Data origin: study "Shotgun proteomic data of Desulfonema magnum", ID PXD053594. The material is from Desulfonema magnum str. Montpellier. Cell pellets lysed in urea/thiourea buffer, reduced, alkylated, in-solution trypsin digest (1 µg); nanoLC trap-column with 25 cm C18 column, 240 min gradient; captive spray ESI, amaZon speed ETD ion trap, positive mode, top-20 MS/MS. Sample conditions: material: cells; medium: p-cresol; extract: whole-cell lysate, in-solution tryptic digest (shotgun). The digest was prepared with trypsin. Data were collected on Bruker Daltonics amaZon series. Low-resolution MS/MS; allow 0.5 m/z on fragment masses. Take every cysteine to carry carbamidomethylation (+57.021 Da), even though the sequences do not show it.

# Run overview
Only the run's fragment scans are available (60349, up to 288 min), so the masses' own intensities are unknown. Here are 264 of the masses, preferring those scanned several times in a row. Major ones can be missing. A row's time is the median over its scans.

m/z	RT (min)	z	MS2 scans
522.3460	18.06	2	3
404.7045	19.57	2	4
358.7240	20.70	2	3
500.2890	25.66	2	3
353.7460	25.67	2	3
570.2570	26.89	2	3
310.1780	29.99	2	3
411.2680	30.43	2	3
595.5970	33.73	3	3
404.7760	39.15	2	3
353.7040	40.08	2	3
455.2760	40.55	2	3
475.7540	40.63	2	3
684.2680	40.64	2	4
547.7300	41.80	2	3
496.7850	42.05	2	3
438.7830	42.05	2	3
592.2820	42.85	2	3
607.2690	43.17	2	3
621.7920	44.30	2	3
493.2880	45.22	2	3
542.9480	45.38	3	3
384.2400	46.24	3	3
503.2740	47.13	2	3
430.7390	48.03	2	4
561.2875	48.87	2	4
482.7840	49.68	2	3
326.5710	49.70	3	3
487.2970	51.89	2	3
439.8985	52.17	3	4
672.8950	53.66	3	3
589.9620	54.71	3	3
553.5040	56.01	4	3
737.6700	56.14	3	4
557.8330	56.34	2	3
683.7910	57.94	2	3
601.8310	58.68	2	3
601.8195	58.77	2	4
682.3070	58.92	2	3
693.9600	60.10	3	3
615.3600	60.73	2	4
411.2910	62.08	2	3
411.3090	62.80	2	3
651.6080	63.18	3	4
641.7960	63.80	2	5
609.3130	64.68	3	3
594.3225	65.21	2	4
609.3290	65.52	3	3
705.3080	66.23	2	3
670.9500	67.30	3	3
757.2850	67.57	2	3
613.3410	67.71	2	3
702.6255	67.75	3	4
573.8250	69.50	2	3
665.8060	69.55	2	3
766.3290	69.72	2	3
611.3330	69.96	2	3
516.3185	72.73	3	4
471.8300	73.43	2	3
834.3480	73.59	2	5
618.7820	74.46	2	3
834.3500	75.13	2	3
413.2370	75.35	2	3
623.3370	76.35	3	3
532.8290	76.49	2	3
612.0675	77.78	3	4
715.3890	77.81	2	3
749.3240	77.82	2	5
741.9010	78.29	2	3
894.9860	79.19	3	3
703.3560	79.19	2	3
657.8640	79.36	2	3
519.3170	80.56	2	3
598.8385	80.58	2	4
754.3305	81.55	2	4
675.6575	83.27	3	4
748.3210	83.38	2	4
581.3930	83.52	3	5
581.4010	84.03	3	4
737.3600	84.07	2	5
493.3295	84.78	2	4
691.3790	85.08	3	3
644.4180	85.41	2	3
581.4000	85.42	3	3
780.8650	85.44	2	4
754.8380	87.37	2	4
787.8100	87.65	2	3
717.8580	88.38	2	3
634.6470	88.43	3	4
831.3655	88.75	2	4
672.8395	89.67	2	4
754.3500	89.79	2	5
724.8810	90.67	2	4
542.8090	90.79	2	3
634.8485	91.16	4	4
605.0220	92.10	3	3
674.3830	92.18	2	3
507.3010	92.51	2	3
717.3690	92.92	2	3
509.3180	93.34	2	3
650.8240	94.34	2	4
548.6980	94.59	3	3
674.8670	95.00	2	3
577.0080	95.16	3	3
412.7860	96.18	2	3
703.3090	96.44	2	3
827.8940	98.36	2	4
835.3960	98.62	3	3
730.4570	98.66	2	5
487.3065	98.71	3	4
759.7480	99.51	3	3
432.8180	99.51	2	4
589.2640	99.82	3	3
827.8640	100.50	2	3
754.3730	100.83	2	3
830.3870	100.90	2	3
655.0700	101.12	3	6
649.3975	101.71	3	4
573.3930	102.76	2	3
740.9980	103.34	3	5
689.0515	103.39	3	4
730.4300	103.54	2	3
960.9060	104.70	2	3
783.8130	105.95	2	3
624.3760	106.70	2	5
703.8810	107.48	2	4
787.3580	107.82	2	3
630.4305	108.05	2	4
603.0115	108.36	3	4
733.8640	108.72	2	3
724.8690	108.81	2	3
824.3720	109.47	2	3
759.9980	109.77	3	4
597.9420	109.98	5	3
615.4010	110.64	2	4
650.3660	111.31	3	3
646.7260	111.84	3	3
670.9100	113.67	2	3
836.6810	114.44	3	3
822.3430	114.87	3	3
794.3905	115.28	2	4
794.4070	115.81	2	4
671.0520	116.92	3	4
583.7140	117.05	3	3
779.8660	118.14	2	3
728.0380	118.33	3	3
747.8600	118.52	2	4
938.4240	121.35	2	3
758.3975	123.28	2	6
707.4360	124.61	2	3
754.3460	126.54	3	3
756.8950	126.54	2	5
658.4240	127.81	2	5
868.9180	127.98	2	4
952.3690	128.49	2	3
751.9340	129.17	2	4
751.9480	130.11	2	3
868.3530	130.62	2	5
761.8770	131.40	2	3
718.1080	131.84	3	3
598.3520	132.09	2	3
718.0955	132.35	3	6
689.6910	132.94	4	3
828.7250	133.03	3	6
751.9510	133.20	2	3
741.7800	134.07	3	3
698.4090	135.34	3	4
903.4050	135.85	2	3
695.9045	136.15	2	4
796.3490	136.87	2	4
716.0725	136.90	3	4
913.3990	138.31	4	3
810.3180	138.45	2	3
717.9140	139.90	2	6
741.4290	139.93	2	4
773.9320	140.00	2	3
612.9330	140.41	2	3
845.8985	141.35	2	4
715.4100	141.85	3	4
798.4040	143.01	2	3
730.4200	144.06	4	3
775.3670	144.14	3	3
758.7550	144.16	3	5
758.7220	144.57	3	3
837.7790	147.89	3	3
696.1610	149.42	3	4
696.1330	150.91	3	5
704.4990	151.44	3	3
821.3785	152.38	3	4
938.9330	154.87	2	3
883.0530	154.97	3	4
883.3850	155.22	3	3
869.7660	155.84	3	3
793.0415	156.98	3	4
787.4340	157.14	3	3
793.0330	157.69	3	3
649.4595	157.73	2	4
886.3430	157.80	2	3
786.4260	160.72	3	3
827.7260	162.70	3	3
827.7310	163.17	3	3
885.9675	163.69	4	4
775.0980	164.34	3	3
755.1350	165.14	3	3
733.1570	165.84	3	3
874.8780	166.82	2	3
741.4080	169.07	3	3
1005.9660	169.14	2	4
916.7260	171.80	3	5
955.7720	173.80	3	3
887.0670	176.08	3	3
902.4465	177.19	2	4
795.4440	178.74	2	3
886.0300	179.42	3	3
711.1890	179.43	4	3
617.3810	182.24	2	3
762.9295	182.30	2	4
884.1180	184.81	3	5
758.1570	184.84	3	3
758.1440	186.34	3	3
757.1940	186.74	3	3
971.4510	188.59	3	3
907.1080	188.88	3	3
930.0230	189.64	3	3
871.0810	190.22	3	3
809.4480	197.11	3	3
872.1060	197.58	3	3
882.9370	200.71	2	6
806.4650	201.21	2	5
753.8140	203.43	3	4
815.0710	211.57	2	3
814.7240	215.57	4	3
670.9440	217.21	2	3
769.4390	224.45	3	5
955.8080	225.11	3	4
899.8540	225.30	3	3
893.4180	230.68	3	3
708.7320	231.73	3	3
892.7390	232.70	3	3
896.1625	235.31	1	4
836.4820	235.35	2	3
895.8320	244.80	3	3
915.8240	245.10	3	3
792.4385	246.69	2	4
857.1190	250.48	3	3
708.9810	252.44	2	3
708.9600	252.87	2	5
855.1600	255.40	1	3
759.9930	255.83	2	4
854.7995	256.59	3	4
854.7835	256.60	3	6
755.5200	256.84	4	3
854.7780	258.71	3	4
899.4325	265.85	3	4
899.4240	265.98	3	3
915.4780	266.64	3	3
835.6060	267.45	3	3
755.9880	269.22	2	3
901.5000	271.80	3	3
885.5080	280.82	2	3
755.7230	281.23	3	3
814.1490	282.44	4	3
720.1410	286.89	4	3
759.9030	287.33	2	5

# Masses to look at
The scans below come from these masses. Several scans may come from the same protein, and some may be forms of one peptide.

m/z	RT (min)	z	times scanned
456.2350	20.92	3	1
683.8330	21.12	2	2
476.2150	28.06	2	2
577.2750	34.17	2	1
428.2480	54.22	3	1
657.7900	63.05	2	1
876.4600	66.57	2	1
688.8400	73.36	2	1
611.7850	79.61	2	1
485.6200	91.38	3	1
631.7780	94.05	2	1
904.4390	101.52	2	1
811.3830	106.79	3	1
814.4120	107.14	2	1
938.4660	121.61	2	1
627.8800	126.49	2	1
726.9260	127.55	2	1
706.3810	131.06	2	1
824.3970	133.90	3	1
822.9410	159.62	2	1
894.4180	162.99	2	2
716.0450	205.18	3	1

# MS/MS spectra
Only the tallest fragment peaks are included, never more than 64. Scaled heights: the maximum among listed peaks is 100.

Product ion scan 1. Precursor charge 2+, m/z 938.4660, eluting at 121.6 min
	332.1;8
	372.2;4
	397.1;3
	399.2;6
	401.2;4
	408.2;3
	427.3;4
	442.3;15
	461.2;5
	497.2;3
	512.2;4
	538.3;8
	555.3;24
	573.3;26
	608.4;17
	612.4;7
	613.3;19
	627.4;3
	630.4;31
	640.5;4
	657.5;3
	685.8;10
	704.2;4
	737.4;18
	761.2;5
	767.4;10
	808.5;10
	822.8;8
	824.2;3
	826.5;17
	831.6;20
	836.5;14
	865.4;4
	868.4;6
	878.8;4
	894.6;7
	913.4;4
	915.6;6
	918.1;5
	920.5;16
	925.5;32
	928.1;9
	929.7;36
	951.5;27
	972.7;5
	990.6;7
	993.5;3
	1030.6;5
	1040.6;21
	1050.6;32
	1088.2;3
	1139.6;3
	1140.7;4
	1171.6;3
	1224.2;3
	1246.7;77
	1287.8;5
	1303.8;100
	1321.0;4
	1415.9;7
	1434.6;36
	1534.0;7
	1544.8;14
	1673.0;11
Proposed peptide: ITQVMGPVVDVEFEQGK (prob. 99%)
From: ATP synthase subunit beta (atpD, A0A975BXK7)
Ions assigned: 332.1 [y3], 442.3 [b4], 461.2 [y4], 555.3 [b5-H2O], 573.3 [b5], 608.4 [y5], 612.4 [b6-H2O], 613.3 [b6-NH3], 630.4 [b6], 737.4 [y6], 767.4 [y14^2], 808.5 [b8-H2O], 826.5 [b8], 831.6 [y15^2], 836.5 [y7], 925.5 [b9], 929.7 [parent-H2O^2], 951.5 [y8], 1040.6 [b10], 1050.6 [y9], 1139.6 [b11], 1246.7 [y11], 1303.8 [y12], 1415.9 [b13], 1434.6 [y13], 1544.8 [b14], 1673.0 [b15]

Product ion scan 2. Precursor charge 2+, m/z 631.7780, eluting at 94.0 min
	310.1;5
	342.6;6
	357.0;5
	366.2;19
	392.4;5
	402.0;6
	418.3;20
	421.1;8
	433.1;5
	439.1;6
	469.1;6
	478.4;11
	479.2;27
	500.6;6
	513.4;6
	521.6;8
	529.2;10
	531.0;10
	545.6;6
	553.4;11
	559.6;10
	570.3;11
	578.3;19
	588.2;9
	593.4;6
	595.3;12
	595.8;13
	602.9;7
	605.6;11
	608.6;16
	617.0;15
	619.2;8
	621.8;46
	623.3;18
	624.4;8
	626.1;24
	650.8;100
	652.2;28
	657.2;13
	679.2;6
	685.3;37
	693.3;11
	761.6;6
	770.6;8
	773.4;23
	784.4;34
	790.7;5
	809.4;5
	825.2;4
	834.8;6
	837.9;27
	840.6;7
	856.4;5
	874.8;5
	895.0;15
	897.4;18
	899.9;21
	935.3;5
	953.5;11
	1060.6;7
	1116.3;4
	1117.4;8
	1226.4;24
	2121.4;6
Proposed peptide: SDYLVDMEYK (prob. 99%)
From: Rubrerythrin domain-containing protein (dnm_056420, A0A975BQ45)
Ions assigned: 310.1 [y2], 366.2 [b3], 479.2 [b4], 531.0 [y8^2], 570.3 [y4], 578.3 [b5], 588.2 [y9^2], 685.3 [y5], 693.3 [b6], 784.4 [y6], 897.4 [y7], 935.3 [b8-H2O], 953.5 [b8], 1060.6 [y8]

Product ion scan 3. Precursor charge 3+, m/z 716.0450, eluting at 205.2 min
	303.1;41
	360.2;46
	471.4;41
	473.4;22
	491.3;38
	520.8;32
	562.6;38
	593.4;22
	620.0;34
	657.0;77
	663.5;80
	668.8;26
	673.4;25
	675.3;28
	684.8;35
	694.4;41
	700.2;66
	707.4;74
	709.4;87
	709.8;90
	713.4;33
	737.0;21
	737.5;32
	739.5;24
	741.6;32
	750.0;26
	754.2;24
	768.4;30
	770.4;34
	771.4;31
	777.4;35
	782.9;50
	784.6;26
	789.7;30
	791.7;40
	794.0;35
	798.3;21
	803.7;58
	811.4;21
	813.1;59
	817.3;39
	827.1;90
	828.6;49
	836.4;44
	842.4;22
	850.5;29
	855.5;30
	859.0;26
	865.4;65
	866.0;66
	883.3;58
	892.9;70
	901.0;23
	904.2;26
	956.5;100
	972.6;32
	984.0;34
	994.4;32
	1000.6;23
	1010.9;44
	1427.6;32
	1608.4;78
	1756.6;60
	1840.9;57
Proposed peptide: GVWAGGDIVTGAATVILAMGAGR at M+3 (prob. 99%)
From: Glutamate synthase (NADPH), homotetrameric (dnm_073720, A0A975BU42)
Ions assigned: 303.1 [y3], 360.2 [y4], 471.4 [b5], 473.4 [y5-H2O], 491.3 [y5], 620.0 [b14-H2O^2], 675.3 [y7], 694.4 [y15^2], 709.4 [parent-H2O^3], 770.4 [y8-H2O], 791.7 [b17^2], 827.1 [b18^2], 855.5 [b9], 866.0 [y19^2], 892.9 [b19^2], 901.0 [y20^2], 956.5 [b10 or b21^2], 994.4 [y21^2], 1840.9 [b20]

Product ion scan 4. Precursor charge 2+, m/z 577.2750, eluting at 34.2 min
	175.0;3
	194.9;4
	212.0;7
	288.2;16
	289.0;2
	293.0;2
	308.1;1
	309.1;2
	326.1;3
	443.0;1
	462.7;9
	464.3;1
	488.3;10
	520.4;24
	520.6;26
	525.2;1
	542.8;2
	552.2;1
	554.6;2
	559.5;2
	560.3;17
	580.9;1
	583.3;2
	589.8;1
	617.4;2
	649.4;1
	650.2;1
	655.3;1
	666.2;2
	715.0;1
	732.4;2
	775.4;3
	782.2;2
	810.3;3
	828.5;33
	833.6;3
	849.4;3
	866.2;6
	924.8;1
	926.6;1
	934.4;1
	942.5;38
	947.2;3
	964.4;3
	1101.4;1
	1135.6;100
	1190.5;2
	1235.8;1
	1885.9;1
Proposed peptide: NPNPNEAEIR (prob. 99%)
From: 4-hydroxybenzoyl-CoA reductase, gamma subunit (hcrC, A0A975BW89)
Ions assigned: 175.0 [y1], 194.9 [b2-NH3], 212.0 [b2], 288.2 [y2], 308.1 [b3-H2O], 326.1 [b3], 462.7 [y8-H2O^2], 488.3 [y4], 520.6 [y9^2], 666.2 [b6], 810.3 [y7-H2O], 828.5 [y7], 849.4 [b8-NH3], 866.2 [b8], 942.5 [y8]

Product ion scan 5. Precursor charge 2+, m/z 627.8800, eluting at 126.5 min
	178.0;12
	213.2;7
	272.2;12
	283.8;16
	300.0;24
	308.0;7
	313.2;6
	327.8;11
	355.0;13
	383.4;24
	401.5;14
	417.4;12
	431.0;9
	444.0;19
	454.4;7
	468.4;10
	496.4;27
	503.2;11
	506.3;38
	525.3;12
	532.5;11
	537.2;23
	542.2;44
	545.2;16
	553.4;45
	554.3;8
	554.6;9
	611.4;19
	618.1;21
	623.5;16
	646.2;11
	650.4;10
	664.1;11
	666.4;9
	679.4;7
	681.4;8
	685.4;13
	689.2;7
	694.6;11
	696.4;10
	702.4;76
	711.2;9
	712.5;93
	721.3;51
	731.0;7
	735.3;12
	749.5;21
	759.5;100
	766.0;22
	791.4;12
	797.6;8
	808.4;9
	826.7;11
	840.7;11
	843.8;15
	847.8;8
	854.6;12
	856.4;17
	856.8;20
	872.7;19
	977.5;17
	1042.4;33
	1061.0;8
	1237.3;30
Proposed peptide: LVVAIGPVPMMK (prob. 95%)
From: Oxidoreductase domain-containing protein (dnm_073740, A0A975BTD4)
Ions assigned: 213.2 [b2], 383.4 [b4], 468.4 [a5], 496.4 [b5], 506.3 [y4], 553.4 [b6], 554.3 [b6 13C], 650.4 [b7], 685.4 [y6-NH3], 702.4 [y6], 749.5 [b8], 759.5 [y7]

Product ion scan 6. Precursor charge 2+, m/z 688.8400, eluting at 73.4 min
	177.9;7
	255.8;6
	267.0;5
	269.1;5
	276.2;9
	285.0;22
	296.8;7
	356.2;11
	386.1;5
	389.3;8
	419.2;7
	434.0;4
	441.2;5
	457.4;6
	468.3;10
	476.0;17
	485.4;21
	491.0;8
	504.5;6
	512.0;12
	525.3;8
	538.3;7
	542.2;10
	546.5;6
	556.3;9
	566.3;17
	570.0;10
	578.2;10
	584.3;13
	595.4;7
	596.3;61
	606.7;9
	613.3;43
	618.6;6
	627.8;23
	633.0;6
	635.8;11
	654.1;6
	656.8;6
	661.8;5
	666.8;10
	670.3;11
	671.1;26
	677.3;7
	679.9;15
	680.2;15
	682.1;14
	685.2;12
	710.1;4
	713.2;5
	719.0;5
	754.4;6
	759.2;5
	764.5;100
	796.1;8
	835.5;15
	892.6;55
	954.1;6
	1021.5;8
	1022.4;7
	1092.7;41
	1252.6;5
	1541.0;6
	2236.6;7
Proposed peptide: NAVAEGAPYDLTR (prob. 99%)
From: Formylmethanofuran dehydrogenase subunit E domain-containing protein (dnm_057640, A0A975BQA2)
Ions assigned: 267.0 [b3-H2O], 276.2 [y2], 285.0 [b3], 356.2 [b4], 389.3 [y3], 457.4 [a5], 468.3 [b5-NH3], 485.4 [b5], 504.5 [y4], 525.3 [b6-NH3], 542.2 [b6], 595.4 [b7-H2O], 596.3 [y11^2 or b7-NH3], 613.3 [b7], 680.2 [parent-H2O^2], 764.5 [y6], 835.5 [y7], 892.6 [y8], 1021.5 [y9], 1022.4 [y9 13C], 1092.7 [y10]

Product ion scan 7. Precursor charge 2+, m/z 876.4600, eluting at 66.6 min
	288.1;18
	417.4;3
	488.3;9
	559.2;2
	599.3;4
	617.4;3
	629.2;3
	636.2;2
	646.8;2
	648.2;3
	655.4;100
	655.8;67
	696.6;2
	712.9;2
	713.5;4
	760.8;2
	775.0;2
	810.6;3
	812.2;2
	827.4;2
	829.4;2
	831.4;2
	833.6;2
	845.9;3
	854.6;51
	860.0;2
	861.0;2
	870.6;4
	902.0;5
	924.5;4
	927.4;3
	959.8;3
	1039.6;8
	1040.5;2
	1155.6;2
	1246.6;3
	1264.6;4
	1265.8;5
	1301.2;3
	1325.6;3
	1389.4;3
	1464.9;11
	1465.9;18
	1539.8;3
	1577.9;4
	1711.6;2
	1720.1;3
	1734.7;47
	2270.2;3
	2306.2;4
Against scan 4, the neutral mass is about 598.37 Da heavier. Shared peaks include scan 4's y2 and y4. Moved by the same mass: scan 4's b6 to 1264.6 (b11 here), b8 to 1464.9 (b13 here).
Proposed peptide: TLLDRNPNPNEAEIR (prob. 99%)
From: 4-hydroxybenzoyl-CoA reductase, gamma subunit (hcrC, A0A975BW89)
Ions assigned: 288.1 [y2], 417.4 [y3], 488.3 [y4], 617.4 [y5], 655.4 [y11^2], 696.6 [b6-NH3], 712.9 [y12^2], 1039.6 [y9], 1040.5 [y9 13C], 1246.6 [b11-H2O], 1264.6 [b11], 1464.9 [b13], 1577.9 [b14]

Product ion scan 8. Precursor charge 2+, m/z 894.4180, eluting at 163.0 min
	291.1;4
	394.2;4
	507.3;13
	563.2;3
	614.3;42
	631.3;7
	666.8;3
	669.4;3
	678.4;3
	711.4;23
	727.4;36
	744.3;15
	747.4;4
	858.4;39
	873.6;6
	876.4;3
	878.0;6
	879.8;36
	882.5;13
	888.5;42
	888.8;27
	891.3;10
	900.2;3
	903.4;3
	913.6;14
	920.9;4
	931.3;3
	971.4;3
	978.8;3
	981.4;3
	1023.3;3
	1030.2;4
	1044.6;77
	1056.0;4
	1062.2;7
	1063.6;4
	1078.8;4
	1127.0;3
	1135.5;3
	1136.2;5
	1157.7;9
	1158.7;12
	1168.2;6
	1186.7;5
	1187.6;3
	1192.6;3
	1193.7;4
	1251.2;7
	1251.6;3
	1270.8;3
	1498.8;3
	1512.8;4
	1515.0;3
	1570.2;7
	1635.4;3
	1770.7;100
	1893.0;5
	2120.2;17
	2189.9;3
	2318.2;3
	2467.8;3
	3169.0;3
Proposed peptide: QFGANLIWFGFSESGK (prob. 99%)
From: Electron transfer flavoprotein subunit alpha (BamP, A0A975BSN3)
Ions assigned: 291.1 [y3], 507.3 [y5], 614.3 [b6-NH3], 631.3 [b6], 711.4 [y7], 727.4 [b7-NH3], 744.3 [b7], 858.4 [y8], 913.6 [b8-NH3], 1044.6 [y9], 1157.7 [y10], 1270.8 [y11], 1512.8 [y14]

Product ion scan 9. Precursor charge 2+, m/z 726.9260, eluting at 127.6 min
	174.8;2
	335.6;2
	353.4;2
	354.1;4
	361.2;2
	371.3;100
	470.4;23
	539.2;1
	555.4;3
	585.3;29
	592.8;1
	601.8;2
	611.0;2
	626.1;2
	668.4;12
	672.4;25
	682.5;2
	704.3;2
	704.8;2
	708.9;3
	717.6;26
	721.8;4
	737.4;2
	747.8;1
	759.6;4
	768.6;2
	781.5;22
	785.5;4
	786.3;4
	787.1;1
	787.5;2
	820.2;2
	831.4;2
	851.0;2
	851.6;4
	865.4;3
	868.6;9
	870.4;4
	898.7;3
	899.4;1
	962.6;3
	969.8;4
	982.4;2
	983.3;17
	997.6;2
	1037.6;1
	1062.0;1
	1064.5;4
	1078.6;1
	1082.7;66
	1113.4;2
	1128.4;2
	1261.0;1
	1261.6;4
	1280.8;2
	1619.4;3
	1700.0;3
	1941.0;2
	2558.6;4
Proposed peptide: VLAEAALLSDVPVR (prob. 99%)
From: Indolepyruvate oxidoreductase subunit IorB (dnm_055670, A0A975BPZ4)
Ions assigned: 353.4 [y3-H2O], 371.3 [y3], 470.4 [y4], 555.4 [b6], 585.3 [y5], 668.4 [b7], 672.4 [y6], 717.6 [parent-H2O^2], 781.5 [b8], 785.5 [y7], 851.6 [b9-NH3], 868.6 [b9], 898.7 [y8], 969.8 [y9], 1082.7 [b11]

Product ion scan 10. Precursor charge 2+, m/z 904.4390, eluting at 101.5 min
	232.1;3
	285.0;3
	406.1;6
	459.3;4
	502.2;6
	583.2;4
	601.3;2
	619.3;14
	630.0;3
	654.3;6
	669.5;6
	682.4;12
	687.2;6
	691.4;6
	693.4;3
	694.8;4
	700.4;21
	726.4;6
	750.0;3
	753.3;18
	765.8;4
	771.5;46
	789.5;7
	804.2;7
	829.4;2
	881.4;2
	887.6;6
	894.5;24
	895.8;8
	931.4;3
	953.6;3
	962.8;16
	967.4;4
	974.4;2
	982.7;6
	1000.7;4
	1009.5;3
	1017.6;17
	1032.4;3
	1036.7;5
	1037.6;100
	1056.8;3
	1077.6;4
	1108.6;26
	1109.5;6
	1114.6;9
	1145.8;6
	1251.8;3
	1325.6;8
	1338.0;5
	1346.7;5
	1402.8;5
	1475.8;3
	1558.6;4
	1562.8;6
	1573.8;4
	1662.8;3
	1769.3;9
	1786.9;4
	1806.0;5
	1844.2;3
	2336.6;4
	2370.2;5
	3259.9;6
Proposed peptide: VTGVEDVAPNYGSLCVK (prob. 99%)
From: Formate dehydrogenase domain-containing protein (dnm_034440, A0A975BL60)
Ions assigned: 502.2 [y4-NH3], 583.2 [b6-H2O], 601.3 [b6], 682.4 [b7-H2O], 700.4 [b7], 726.4 [y13^2], 753.3 [b8-H2O], 771.5 [b8], 895.8 [parent-H2O^2], 982.7 [b10], 1037.6 [y9], 1108.6 [y10], 1109.5 [y10 13C], 1402.8 [b14], 1562.8 [b15]

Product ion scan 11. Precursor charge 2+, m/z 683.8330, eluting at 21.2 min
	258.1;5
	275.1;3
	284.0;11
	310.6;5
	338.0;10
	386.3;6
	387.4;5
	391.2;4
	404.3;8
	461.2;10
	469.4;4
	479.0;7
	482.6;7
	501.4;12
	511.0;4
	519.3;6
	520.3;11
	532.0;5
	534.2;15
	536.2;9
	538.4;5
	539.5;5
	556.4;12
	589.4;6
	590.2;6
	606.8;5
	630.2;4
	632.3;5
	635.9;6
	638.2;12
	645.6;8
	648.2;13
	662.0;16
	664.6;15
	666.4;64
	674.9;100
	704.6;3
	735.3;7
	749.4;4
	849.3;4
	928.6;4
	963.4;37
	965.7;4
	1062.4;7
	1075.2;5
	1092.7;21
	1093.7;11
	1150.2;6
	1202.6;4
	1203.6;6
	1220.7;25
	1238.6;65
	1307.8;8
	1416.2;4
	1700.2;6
Proposed peptide: RLQAYSEDEKK (prob. 99%)
From: Oxidoreductase domain-containing protein (dnm_073740, A0A975BTD4)
Ions assigned: 258.1 [y2-NH3], 275.1 [y2], 386.3 [y3-H2O], 404.3 [y3], 469.4 [b4], 501.4 [y4-H2O], 519.3 [y4], 630.2 [y5-H2O], 632.3 [b5], 648.2 [y5], 674.9 [parent-H2O^2], 735.3 [y6], 963.4 [b8], 1092.7 [b9], 1093.7 [b9 13C], 1202.6 [b10-H2O], 1203.6 [b10-NH3], 1220.7 [b10]

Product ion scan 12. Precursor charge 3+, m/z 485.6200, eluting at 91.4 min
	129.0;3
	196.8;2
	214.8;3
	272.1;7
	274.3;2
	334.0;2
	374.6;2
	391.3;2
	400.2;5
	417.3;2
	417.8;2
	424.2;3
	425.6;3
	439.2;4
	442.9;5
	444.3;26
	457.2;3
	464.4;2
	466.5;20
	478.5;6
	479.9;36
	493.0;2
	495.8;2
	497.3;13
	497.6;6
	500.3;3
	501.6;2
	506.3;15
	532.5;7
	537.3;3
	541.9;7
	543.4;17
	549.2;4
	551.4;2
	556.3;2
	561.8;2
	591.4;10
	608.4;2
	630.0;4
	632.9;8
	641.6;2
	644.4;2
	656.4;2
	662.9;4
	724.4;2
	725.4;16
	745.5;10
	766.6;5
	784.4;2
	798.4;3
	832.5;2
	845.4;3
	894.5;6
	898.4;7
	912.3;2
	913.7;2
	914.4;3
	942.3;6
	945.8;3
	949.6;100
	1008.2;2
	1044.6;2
Proposed peptide: IKVNTDQLVAVVR (prob. 99%)
From: Electron transfer flavoprotein subunit alpha (BamP, A0A975BSN3)
Ions assigned: 274.3 [y2], 400.2 [b7^2], 444.3 [y4], 479.9 [parent-H2O^3], 497.3 [b9-H2O^2], 506.3 [b9^2], 541.9 [b10^2], 543.4 [y5], 556.3 [b5], 591.4 [b11^2], 656.4 [y6], 784.4 [y7], 894.5 [b8-H2O]

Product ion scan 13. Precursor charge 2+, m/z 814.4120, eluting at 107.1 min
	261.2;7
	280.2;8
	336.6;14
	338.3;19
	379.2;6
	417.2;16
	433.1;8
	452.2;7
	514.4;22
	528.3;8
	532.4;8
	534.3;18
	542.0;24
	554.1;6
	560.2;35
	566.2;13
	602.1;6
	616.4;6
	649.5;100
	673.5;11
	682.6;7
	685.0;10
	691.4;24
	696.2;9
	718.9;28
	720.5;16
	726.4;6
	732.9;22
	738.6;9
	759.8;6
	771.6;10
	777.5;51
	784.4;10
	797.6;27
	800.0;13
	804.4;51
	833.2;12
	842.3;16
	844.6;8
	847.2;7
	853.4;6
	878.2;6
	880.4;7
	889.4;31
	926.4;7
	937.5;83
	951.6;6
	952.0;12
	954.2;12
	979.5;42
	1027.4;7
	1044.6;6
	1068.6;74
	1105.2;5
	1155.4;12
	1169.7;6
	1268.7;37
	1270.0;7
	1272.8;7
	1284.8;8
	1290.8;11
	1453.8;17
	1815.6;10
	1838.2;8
Proposed peptide: YPVTVMCGAPTIYR (prob. 99%)
From: AMP-binding enzyme (dnm_063620, A0A975BRD5)
Ions assigned: 261.2 [b2], 338.3 [y2], 532.4 [a5], 534.3 [y4-H2O], 560.2 [b5], 649.5 [y5], 673.5 [b6-H2O], 691.4 [b6], 720.5 [y6], 732.9 [y13^2], 777.5 [y7], 880.4 [a8], 937.5 [y8], 951.6 [a9], 979.5 [b9], 1068.6 [y9], 1268.7 [y11], 1272.8 [b12-H2O], 1290.8 [b12], 1453.8 [b13]

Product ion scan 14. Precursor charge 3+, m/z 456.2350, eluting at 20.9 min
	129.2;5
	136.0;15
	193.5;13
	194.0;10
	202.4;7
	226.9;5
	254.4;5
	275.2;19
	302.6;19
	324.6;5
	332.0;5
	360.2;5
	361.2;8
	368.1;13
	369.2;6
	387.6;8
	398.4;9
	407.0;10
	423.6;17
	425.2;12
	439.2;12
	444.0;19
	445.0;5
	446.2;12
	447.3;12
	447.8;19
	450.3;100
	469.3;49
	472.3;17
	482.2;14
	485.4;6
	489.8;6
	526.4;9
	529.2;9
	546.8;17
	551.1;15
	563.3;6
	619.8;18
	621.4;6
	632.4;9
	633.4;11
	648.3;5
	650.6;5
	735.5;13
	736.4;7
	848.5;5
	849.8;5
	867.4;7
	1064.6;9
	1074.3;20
The same neutral mass as scan 11, in a different charge state and at about the same time. The peaks in common include that scan's b4, b5, y2, y5 and y6.
Proposed peptide: RLQAYSEDEKK (prob. 99%)
From: Oxidoreductase domain-containing protein (dnm_073740, A0A975BTD4)
Ions assigned: 136.0 [Imm-Y], 275.2 [y2], 324.6 [y5^2], 360.2 [b6^2], 368.1 [y6^2], 398.4 [b3], 425.2 [b7^2], 469.3 [b4], 482.2 [b8^2], 485.4 [y8^2], 546.8 [b9^2], 632.4 [b5], 648.3 [y5], 735.5 [y6], 736.4 [y6 13C], 848.5 [b7]

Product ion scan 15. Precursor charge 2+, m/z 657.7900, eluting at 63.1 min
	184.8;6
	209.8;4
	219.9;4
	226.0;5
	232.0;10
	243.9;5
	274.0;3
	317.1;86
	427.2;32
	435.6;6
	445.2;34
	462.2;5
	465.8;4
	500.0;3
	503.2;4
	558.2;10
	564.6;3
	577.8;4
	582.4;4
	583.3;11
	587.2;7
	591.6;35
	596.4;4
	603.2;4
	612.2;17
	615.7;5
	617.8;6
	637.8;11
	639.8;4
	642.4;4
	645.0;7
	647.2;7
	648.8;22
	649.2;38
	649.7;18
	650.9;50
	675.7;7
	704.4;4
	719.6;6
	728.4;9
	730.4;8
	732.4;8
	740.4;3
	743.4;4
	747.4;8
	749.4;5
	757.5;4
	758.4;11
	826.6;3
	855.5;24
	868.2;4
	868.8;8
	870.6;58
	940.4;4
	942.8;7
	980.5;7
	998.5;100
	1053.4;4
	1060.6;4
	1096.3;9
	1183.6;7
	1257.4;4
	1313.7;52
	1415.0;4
Proposed peptide: NDGHYGLIQPSN (prob. 99%)
From: Ribosome hibernation promoting factor (raiA, A0A975BJF1)
Ions assigned: 219.9 [y2], 317.1 [y3], 445.2 [y4], 558.2 [y5], 587.2 [b5], 649.2 [parent-H2O^2], 728.4 [y7], 870.6 [b8], 980.5 [b9-H2O], 998.5 [b9], 1183.6 [y11-NH3]

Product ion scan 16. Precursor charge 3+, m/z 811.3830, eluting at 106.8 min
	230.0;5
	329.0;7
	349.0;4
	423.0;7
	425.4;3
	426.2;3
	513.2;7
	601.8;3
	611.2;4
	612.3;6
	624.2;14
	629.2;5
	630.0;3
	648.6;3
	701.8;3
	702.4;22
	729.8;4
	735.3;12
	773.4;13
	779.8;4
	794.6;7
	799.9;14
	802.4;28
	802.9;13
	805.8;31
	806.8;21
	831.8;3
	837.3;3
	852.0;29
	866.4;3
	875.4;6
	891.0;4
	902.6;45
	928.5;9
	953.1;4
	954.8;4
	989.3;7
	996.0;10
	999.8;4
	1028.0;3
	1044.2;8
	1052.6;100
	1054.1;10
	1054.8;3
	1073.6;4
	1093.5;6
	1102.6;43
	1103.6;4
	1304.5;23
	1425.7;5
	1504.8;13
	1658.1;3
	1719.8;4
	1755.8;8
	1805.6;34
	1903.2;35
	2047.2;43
Proposed peptide: DNVGGSVTVVTVGDDESEEVLRR (prob. 99%)
From: Electron transfer flavoprotein subunit beta (dnm_006990, A0A975BGM3)
Ions assigned: 230.0 [b2], 329.0 [b3], 513.2 [b6-NH3], 611.2 [b7-H2O], 612.3 [b7-NH3], 624.2 [y10^2], 629.2 [b7], 735.3 [y21^3], 802.4 [y14^2], 805.8 [parent-H2O^3], 852.0 [y15^2], 902.6 [y16^2], 928.5 [b10], 996.0 [y18^2], 1052.6 [y20^2], 1304.5 [y11], 1504.8 [y13], 1903.2 [y17], 2047.2 [y19]

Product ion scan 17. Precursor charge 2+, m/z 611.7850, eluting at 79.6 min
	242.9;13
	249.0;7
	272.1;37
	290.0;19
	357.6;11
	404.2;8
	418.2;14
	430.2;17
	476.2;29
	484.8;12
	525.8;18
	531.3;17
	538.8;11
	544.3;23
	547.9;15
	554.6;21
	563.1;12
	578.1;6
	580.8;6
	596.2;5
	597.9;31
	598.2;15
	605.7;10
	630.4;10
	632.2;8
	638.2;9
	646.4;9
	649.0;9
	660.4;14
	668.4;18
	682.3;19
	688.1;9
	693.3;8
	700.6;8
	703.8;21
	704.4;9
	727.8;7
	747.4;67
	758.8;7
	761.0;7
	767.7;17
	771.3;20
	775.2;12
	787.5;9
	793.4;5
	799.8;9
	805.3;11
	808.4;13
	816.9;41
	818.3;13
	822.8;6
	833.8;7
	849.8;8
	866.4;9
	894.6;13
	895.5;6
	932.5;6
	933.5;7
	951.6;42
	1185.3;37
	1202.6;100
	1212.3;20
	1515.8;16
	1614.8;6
Proposed peptide: DGVGFSEIQDR (prob. 99%)
From: DNA-binding domain-containing protein (dnm_067870, A0A975BSA8)
Ions assigned: 272.1 [b3], 418.2 [y3], 476.2 [b5], 525.8 [y9^2], 531.3 [y4], 554.6 [y10^2], 563.1 [b6], 660.4 [y5], 747.4 [y6], 787.5 [b8-H2O], 805.3 [b8], 894.6 [y7], 895.5 [y7 13C], 951.6 [y8]

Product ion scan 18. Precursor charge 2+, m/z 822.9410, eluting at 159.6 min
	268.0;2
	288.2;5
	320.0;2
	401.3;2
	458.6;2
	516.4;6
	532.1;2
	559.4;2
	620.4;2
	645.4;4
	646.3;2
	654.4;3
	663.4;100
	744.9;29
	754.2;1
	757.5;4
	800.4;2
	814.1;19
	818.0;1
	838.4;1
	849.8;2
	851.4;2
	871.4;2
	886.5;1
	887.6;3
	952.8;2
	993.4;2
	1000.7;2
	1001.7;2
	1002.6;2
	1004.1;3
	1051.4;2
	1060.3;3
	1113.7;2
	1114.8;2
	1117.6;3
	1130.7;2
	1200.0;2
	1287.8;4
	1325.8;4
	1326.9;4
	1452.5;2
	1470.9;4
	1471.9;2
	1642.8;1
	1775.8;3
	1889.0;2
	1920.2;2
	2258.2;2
Proposed peptide: GVYPDLNELQDLIR (prob. 99%)
From: Indolepyruvate oxidoreductase subunit IorB (dnm_055670, A0A975BPZ4)
Ions assigned: 288.2 [y2], 320.0 [b3], 401.3 [y3], 516.4 [y4], 645.4 [b6], 654.4 [y11-H2O^2], 663.4 [y11^2], 744.9 [y12^2], 757.5 [y6], 814.1 [parent-H2O^2], 1000.7 [y8], 1325.8 [y11]

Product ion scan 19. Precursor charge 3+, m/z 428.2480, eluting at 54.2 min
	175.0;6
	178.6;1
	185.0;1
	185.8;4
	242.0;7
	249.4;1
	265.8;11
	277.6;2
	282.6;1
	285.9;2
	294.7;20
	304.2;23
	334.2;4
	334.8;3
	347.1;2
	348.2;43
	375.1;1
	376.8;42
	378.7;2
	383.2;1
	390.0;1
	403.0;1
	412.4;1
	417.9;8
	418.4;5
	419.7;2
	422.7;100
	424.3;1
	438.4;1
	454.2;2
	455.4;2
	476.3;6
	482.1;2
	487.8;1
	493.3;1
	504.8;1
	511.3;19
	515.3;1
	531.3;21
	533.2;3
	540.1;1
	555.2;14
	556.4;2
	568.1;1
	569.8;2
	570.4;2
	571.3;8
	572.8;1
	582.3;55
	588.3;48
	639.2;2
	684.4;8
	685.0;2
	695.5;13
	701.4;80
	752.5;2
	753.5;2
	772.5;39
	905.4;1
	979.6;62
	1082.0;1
Proposed peptide: KGEPVAIGNLER (prob. 99%)
From: Glutamate synthase (NADPH), homotetrameric (dnm_073720, A0A975BU42)
Ions assigned: 175.0 [y1], 294.7 [y5^2], 304.2 [y2], 348.2 [b7^2], 376.8 [b8^2], 511.3 [b5], 531.3 [y4], 555.2 [b11^2], 571.3 [y5-NH3], 582.3 [b6], 588.3 [y5], 684.4 [y6-NH3], 695.5 [b7], 701.4 [y6], 752.5 [b8], 772.5 [y7], 979.6 [b10]

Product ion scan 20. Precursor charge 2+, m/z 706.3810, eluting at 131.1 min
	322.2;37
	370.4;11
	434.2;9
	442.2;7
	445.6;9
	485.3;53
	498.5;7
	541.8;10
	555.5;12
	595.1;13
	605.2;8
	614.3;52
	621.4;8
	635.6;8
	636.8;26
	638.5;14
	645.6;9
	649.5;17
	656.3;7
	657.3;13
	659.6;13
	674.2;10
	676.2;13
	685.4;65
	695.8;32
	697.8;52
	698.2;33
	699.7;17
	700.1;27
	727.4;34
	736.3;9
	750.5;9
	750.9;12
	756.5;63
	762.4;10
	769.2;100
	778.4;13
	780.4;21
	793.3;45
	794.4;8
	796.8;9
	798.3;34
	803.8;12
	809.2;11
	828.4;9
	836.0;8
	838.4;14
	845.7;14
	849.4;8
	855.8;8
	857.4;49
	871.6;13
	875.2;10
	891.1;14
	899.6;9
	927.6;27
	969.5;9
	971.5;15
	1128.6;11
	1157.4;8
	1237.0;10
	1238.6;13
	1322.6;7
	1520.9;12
Proposed peptide: VALSALTAAEYFR (prob. 99%)
From: ATP synthase subunit beta (atpD, A0A975BXK7)
Ions assigned: 322.2 [y2], 442.2 [b5], 485.3 [y3], 555.5 [b6], 614.3 [y4], 621.4 [y11^2], 656.3 [b7], 657.3 [y12^2], 685.4 [y5], 697.8 [parent-H2O^2], 727.4 [b8], 756.5 [y6], 780.4 [b9-H2O], 798.3 [b9], 857.4 [y7], 927.6 [b10], 1128.6 [y10]

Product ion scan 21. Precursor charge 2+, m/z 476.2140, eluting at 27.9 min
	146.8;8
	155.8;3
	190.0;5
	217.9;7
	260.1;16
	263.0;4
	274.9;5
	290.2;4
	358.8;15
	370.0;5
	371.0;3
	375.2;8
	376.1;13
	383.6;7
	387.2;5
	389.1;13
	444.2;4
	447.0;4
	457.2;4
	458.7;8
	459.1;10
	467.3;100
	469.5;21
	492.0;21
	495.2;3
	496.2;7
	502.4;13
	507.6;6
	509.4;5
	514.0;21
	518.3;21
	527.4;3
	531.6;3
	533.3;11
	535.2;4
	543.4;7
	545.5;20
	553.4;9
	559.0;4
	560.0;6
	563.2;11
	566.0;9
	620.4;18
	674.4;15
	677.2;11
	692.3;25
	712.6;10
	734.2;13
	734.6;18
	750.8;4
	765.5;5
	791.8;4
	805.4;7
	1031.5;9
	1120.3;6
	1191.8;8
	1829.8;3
Proposed peptide: CGGGGGMDLK (prob. 99%)
From: Uncharacterized protein (dnm_087740, A0A975BVU2)
Ions assigned: 146.8 [y1], 190.0 [a2], 217.9 [b2], 260.1 [y2], 274.9 [b3], 358.8 [y8-H2O^2], 375.2 [y3], 387.2 [y9-H2O^2], 389.1 [b5], 467.3 [parent-H2O^2], 559.0 [b7-H2O], 563.2 [y5], 620.4 [y6], 677.2 [y7], 692.3 [b8], 734.6 [y8], 805.4 [b9]

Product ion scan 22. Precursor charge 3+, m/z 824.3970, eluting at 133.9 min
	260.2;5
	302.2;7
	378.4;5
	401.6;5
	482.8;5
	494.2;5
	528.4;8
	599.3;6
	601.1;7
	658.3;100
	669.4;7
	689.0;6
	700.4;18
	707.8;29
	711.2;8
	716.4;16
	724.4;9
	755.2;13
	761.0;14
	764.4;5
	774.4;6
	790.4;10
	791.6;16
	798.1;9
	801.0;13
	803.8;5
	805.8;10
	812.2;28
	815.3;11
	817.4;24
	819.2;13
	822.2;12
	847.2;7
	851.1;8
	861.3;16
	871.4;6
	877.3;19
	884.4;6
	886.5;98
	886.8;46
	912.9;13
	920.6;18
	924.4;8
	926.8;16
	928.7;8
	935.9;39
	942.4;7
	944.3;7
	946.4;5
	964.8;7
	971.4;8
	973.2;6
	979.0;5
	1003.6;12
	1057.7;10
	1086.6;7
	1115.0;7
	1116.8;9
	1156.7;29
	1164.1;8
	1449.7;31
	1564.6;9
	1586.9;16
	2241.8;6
Proposed peptide: LADVMAVEDIVPQQDEAGTTQLK (prob. 90%)
From: Ribosome hibernation promoting factor (raiA, A0A975BJF1)
Ions assigned: 260.2 [y2], 658.3 [y12^2], 700.4 [b7 or y7-H2O], 707.8 [y13^2], 755.2 [b14^2 or y14-H2O^2], 764.4 [y14^2], 803.8 [b15-H2O^2], 822.2 [y15^2], 847.2 [y8], 877.3 [b16^2 or y16-H2O^2], 886.5 [y16^2], 912.9 [b17^2], 935.9 [y17^2], 944.3 [b9], 971.4 [y18^2], 1057.7 [b10], 1086.6 [y20^2], 1156.7 [b11]

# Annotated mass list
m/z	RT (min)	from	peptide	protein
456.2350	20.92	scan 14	RLQAYSEDEKK	Oxidoreductase domain-containing protein (A0A975BTD4)
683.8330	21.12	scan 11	RLQAYSEDEKK	Oxidoreductase domain-containing protein (A0A975BTD4)
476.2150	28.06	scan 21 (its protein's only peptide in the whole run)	CGGGGGMDLK	Uncharacterized protein (A0A975BVU2) (rests on one peptide)
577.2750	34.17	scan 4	NPNPNEAEIR	hcrC
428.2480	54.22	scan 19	KGEPVAIGNLER	Glutamate synthase (NADPH), homotetrameric (A0A975BU42)
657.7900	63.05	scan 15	NDGHYGLIQPSN	raiA
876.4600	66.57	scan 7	TLLDRNPNPNEAEIR	hcrC
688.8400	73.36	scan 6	NAVAEGAPYDLTR	Formylmethanofuran dehydrogenase subunit E domain-containing protein (A0A975BQA2)
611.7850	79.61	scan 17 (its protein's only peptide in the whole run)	DGVGFSEIQDR	DNA-binding domain-containing protein (A0A975BSA8) (rests on one peptide)
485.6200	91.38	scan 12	IKVNTDQLVAVVR	BamP
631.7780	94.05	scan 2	SDYLVDMEYK	Rubrerythrin domain-containing protein (A0A975BQ45)
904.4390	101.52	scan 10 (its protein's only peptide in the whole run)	VTGVEDVAPNYGSLCVK	Formate dehydrogenase domain-containing protein (A0A975BL60) (rests on one peptide)
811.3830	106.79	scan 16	DNVGGSVTVVTVGDDESEEVLRR	Electron transfer flavoprotein subunit beta (A0A975BGM3)
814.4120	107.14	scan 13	YPVTVMCGAPTIYR	AMP-binding enzyme (A0A975BRD5)
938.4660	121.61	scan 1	ITQVMGPVVDVEFEQGK	atpD
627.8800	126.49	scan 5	LVVAIGPVPMMK	Oxidoreductase domain-containing protein (A0A975BTD4)
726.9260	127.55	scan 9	VLAEAALLSDVPVR	Indolepyruvate oxidoreductase subunit IorB (A0A975BPZ4)
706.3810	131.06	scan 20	VALSALTAAEYFR	atpD
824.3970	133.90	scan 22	LADVMAVEDIVPQQDEAGTTQLK	raiA
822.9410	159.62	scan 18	GVYPDLNELQDLIR	Indolepyruvate oxidoreductase subunit IorB (A0A975BPZ4)
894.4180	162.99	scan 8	QFGANLIWFGFSESGK	BamP
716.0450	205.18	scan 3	GVWAGGDIVTGAATVILAMGAGR at M+3	Glutamate synthase (NADPH), homotetrameric (A0A975BU42)

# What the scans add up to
- Scans 1 and 20: 2 peptides of ATP synthase subunit beta (atpD, A0A975BXK7). These scans cover residues 8-24 and 227-239 of its 471 residues.
- Scans 3 and 19: 2 peptides of Glutamate synthase (NADPH), homotetrameric (dnm_073720, A0A975BU42). These scans cover residues 113-124 and 434-456 of its 470 residues.
- Scans 4 and 7: 2 peptides of 4-hydroxybenzoyl-CoA reductase, gamma subunit (hcrC, A0A975BW89). These scans cover residues 113-127 of its 152 residues.
- Scans 5, 11 and 14: 2 peptides of Oxidoreductase domain-containing protein (dnm_073740, A0A975BTD4). These scans cover residues 184-195 and 257-267 of its 278 residues.
- Scans 8 and 12: 2 peptides of Electron transfer flavoprotein subunit alpha (BamP, A0A975BSN3). These scans cover residues 83-98 and 141-153 of its 319 residues.
- Scans 9 and 18: 2 peptides of Indolepyruvate oxidoreductase subunit IorB (dnm_055670, A0A975BPZ4). These scans cover residues 22-35 and 109-122 of its 197 residues.
- Scans 15 and 22: 2 peptides of Ribosome hibernation promoting factor (raiA, A0A975BJF1). These scans cover residues 102-124 and 167-178 of its 178 residues.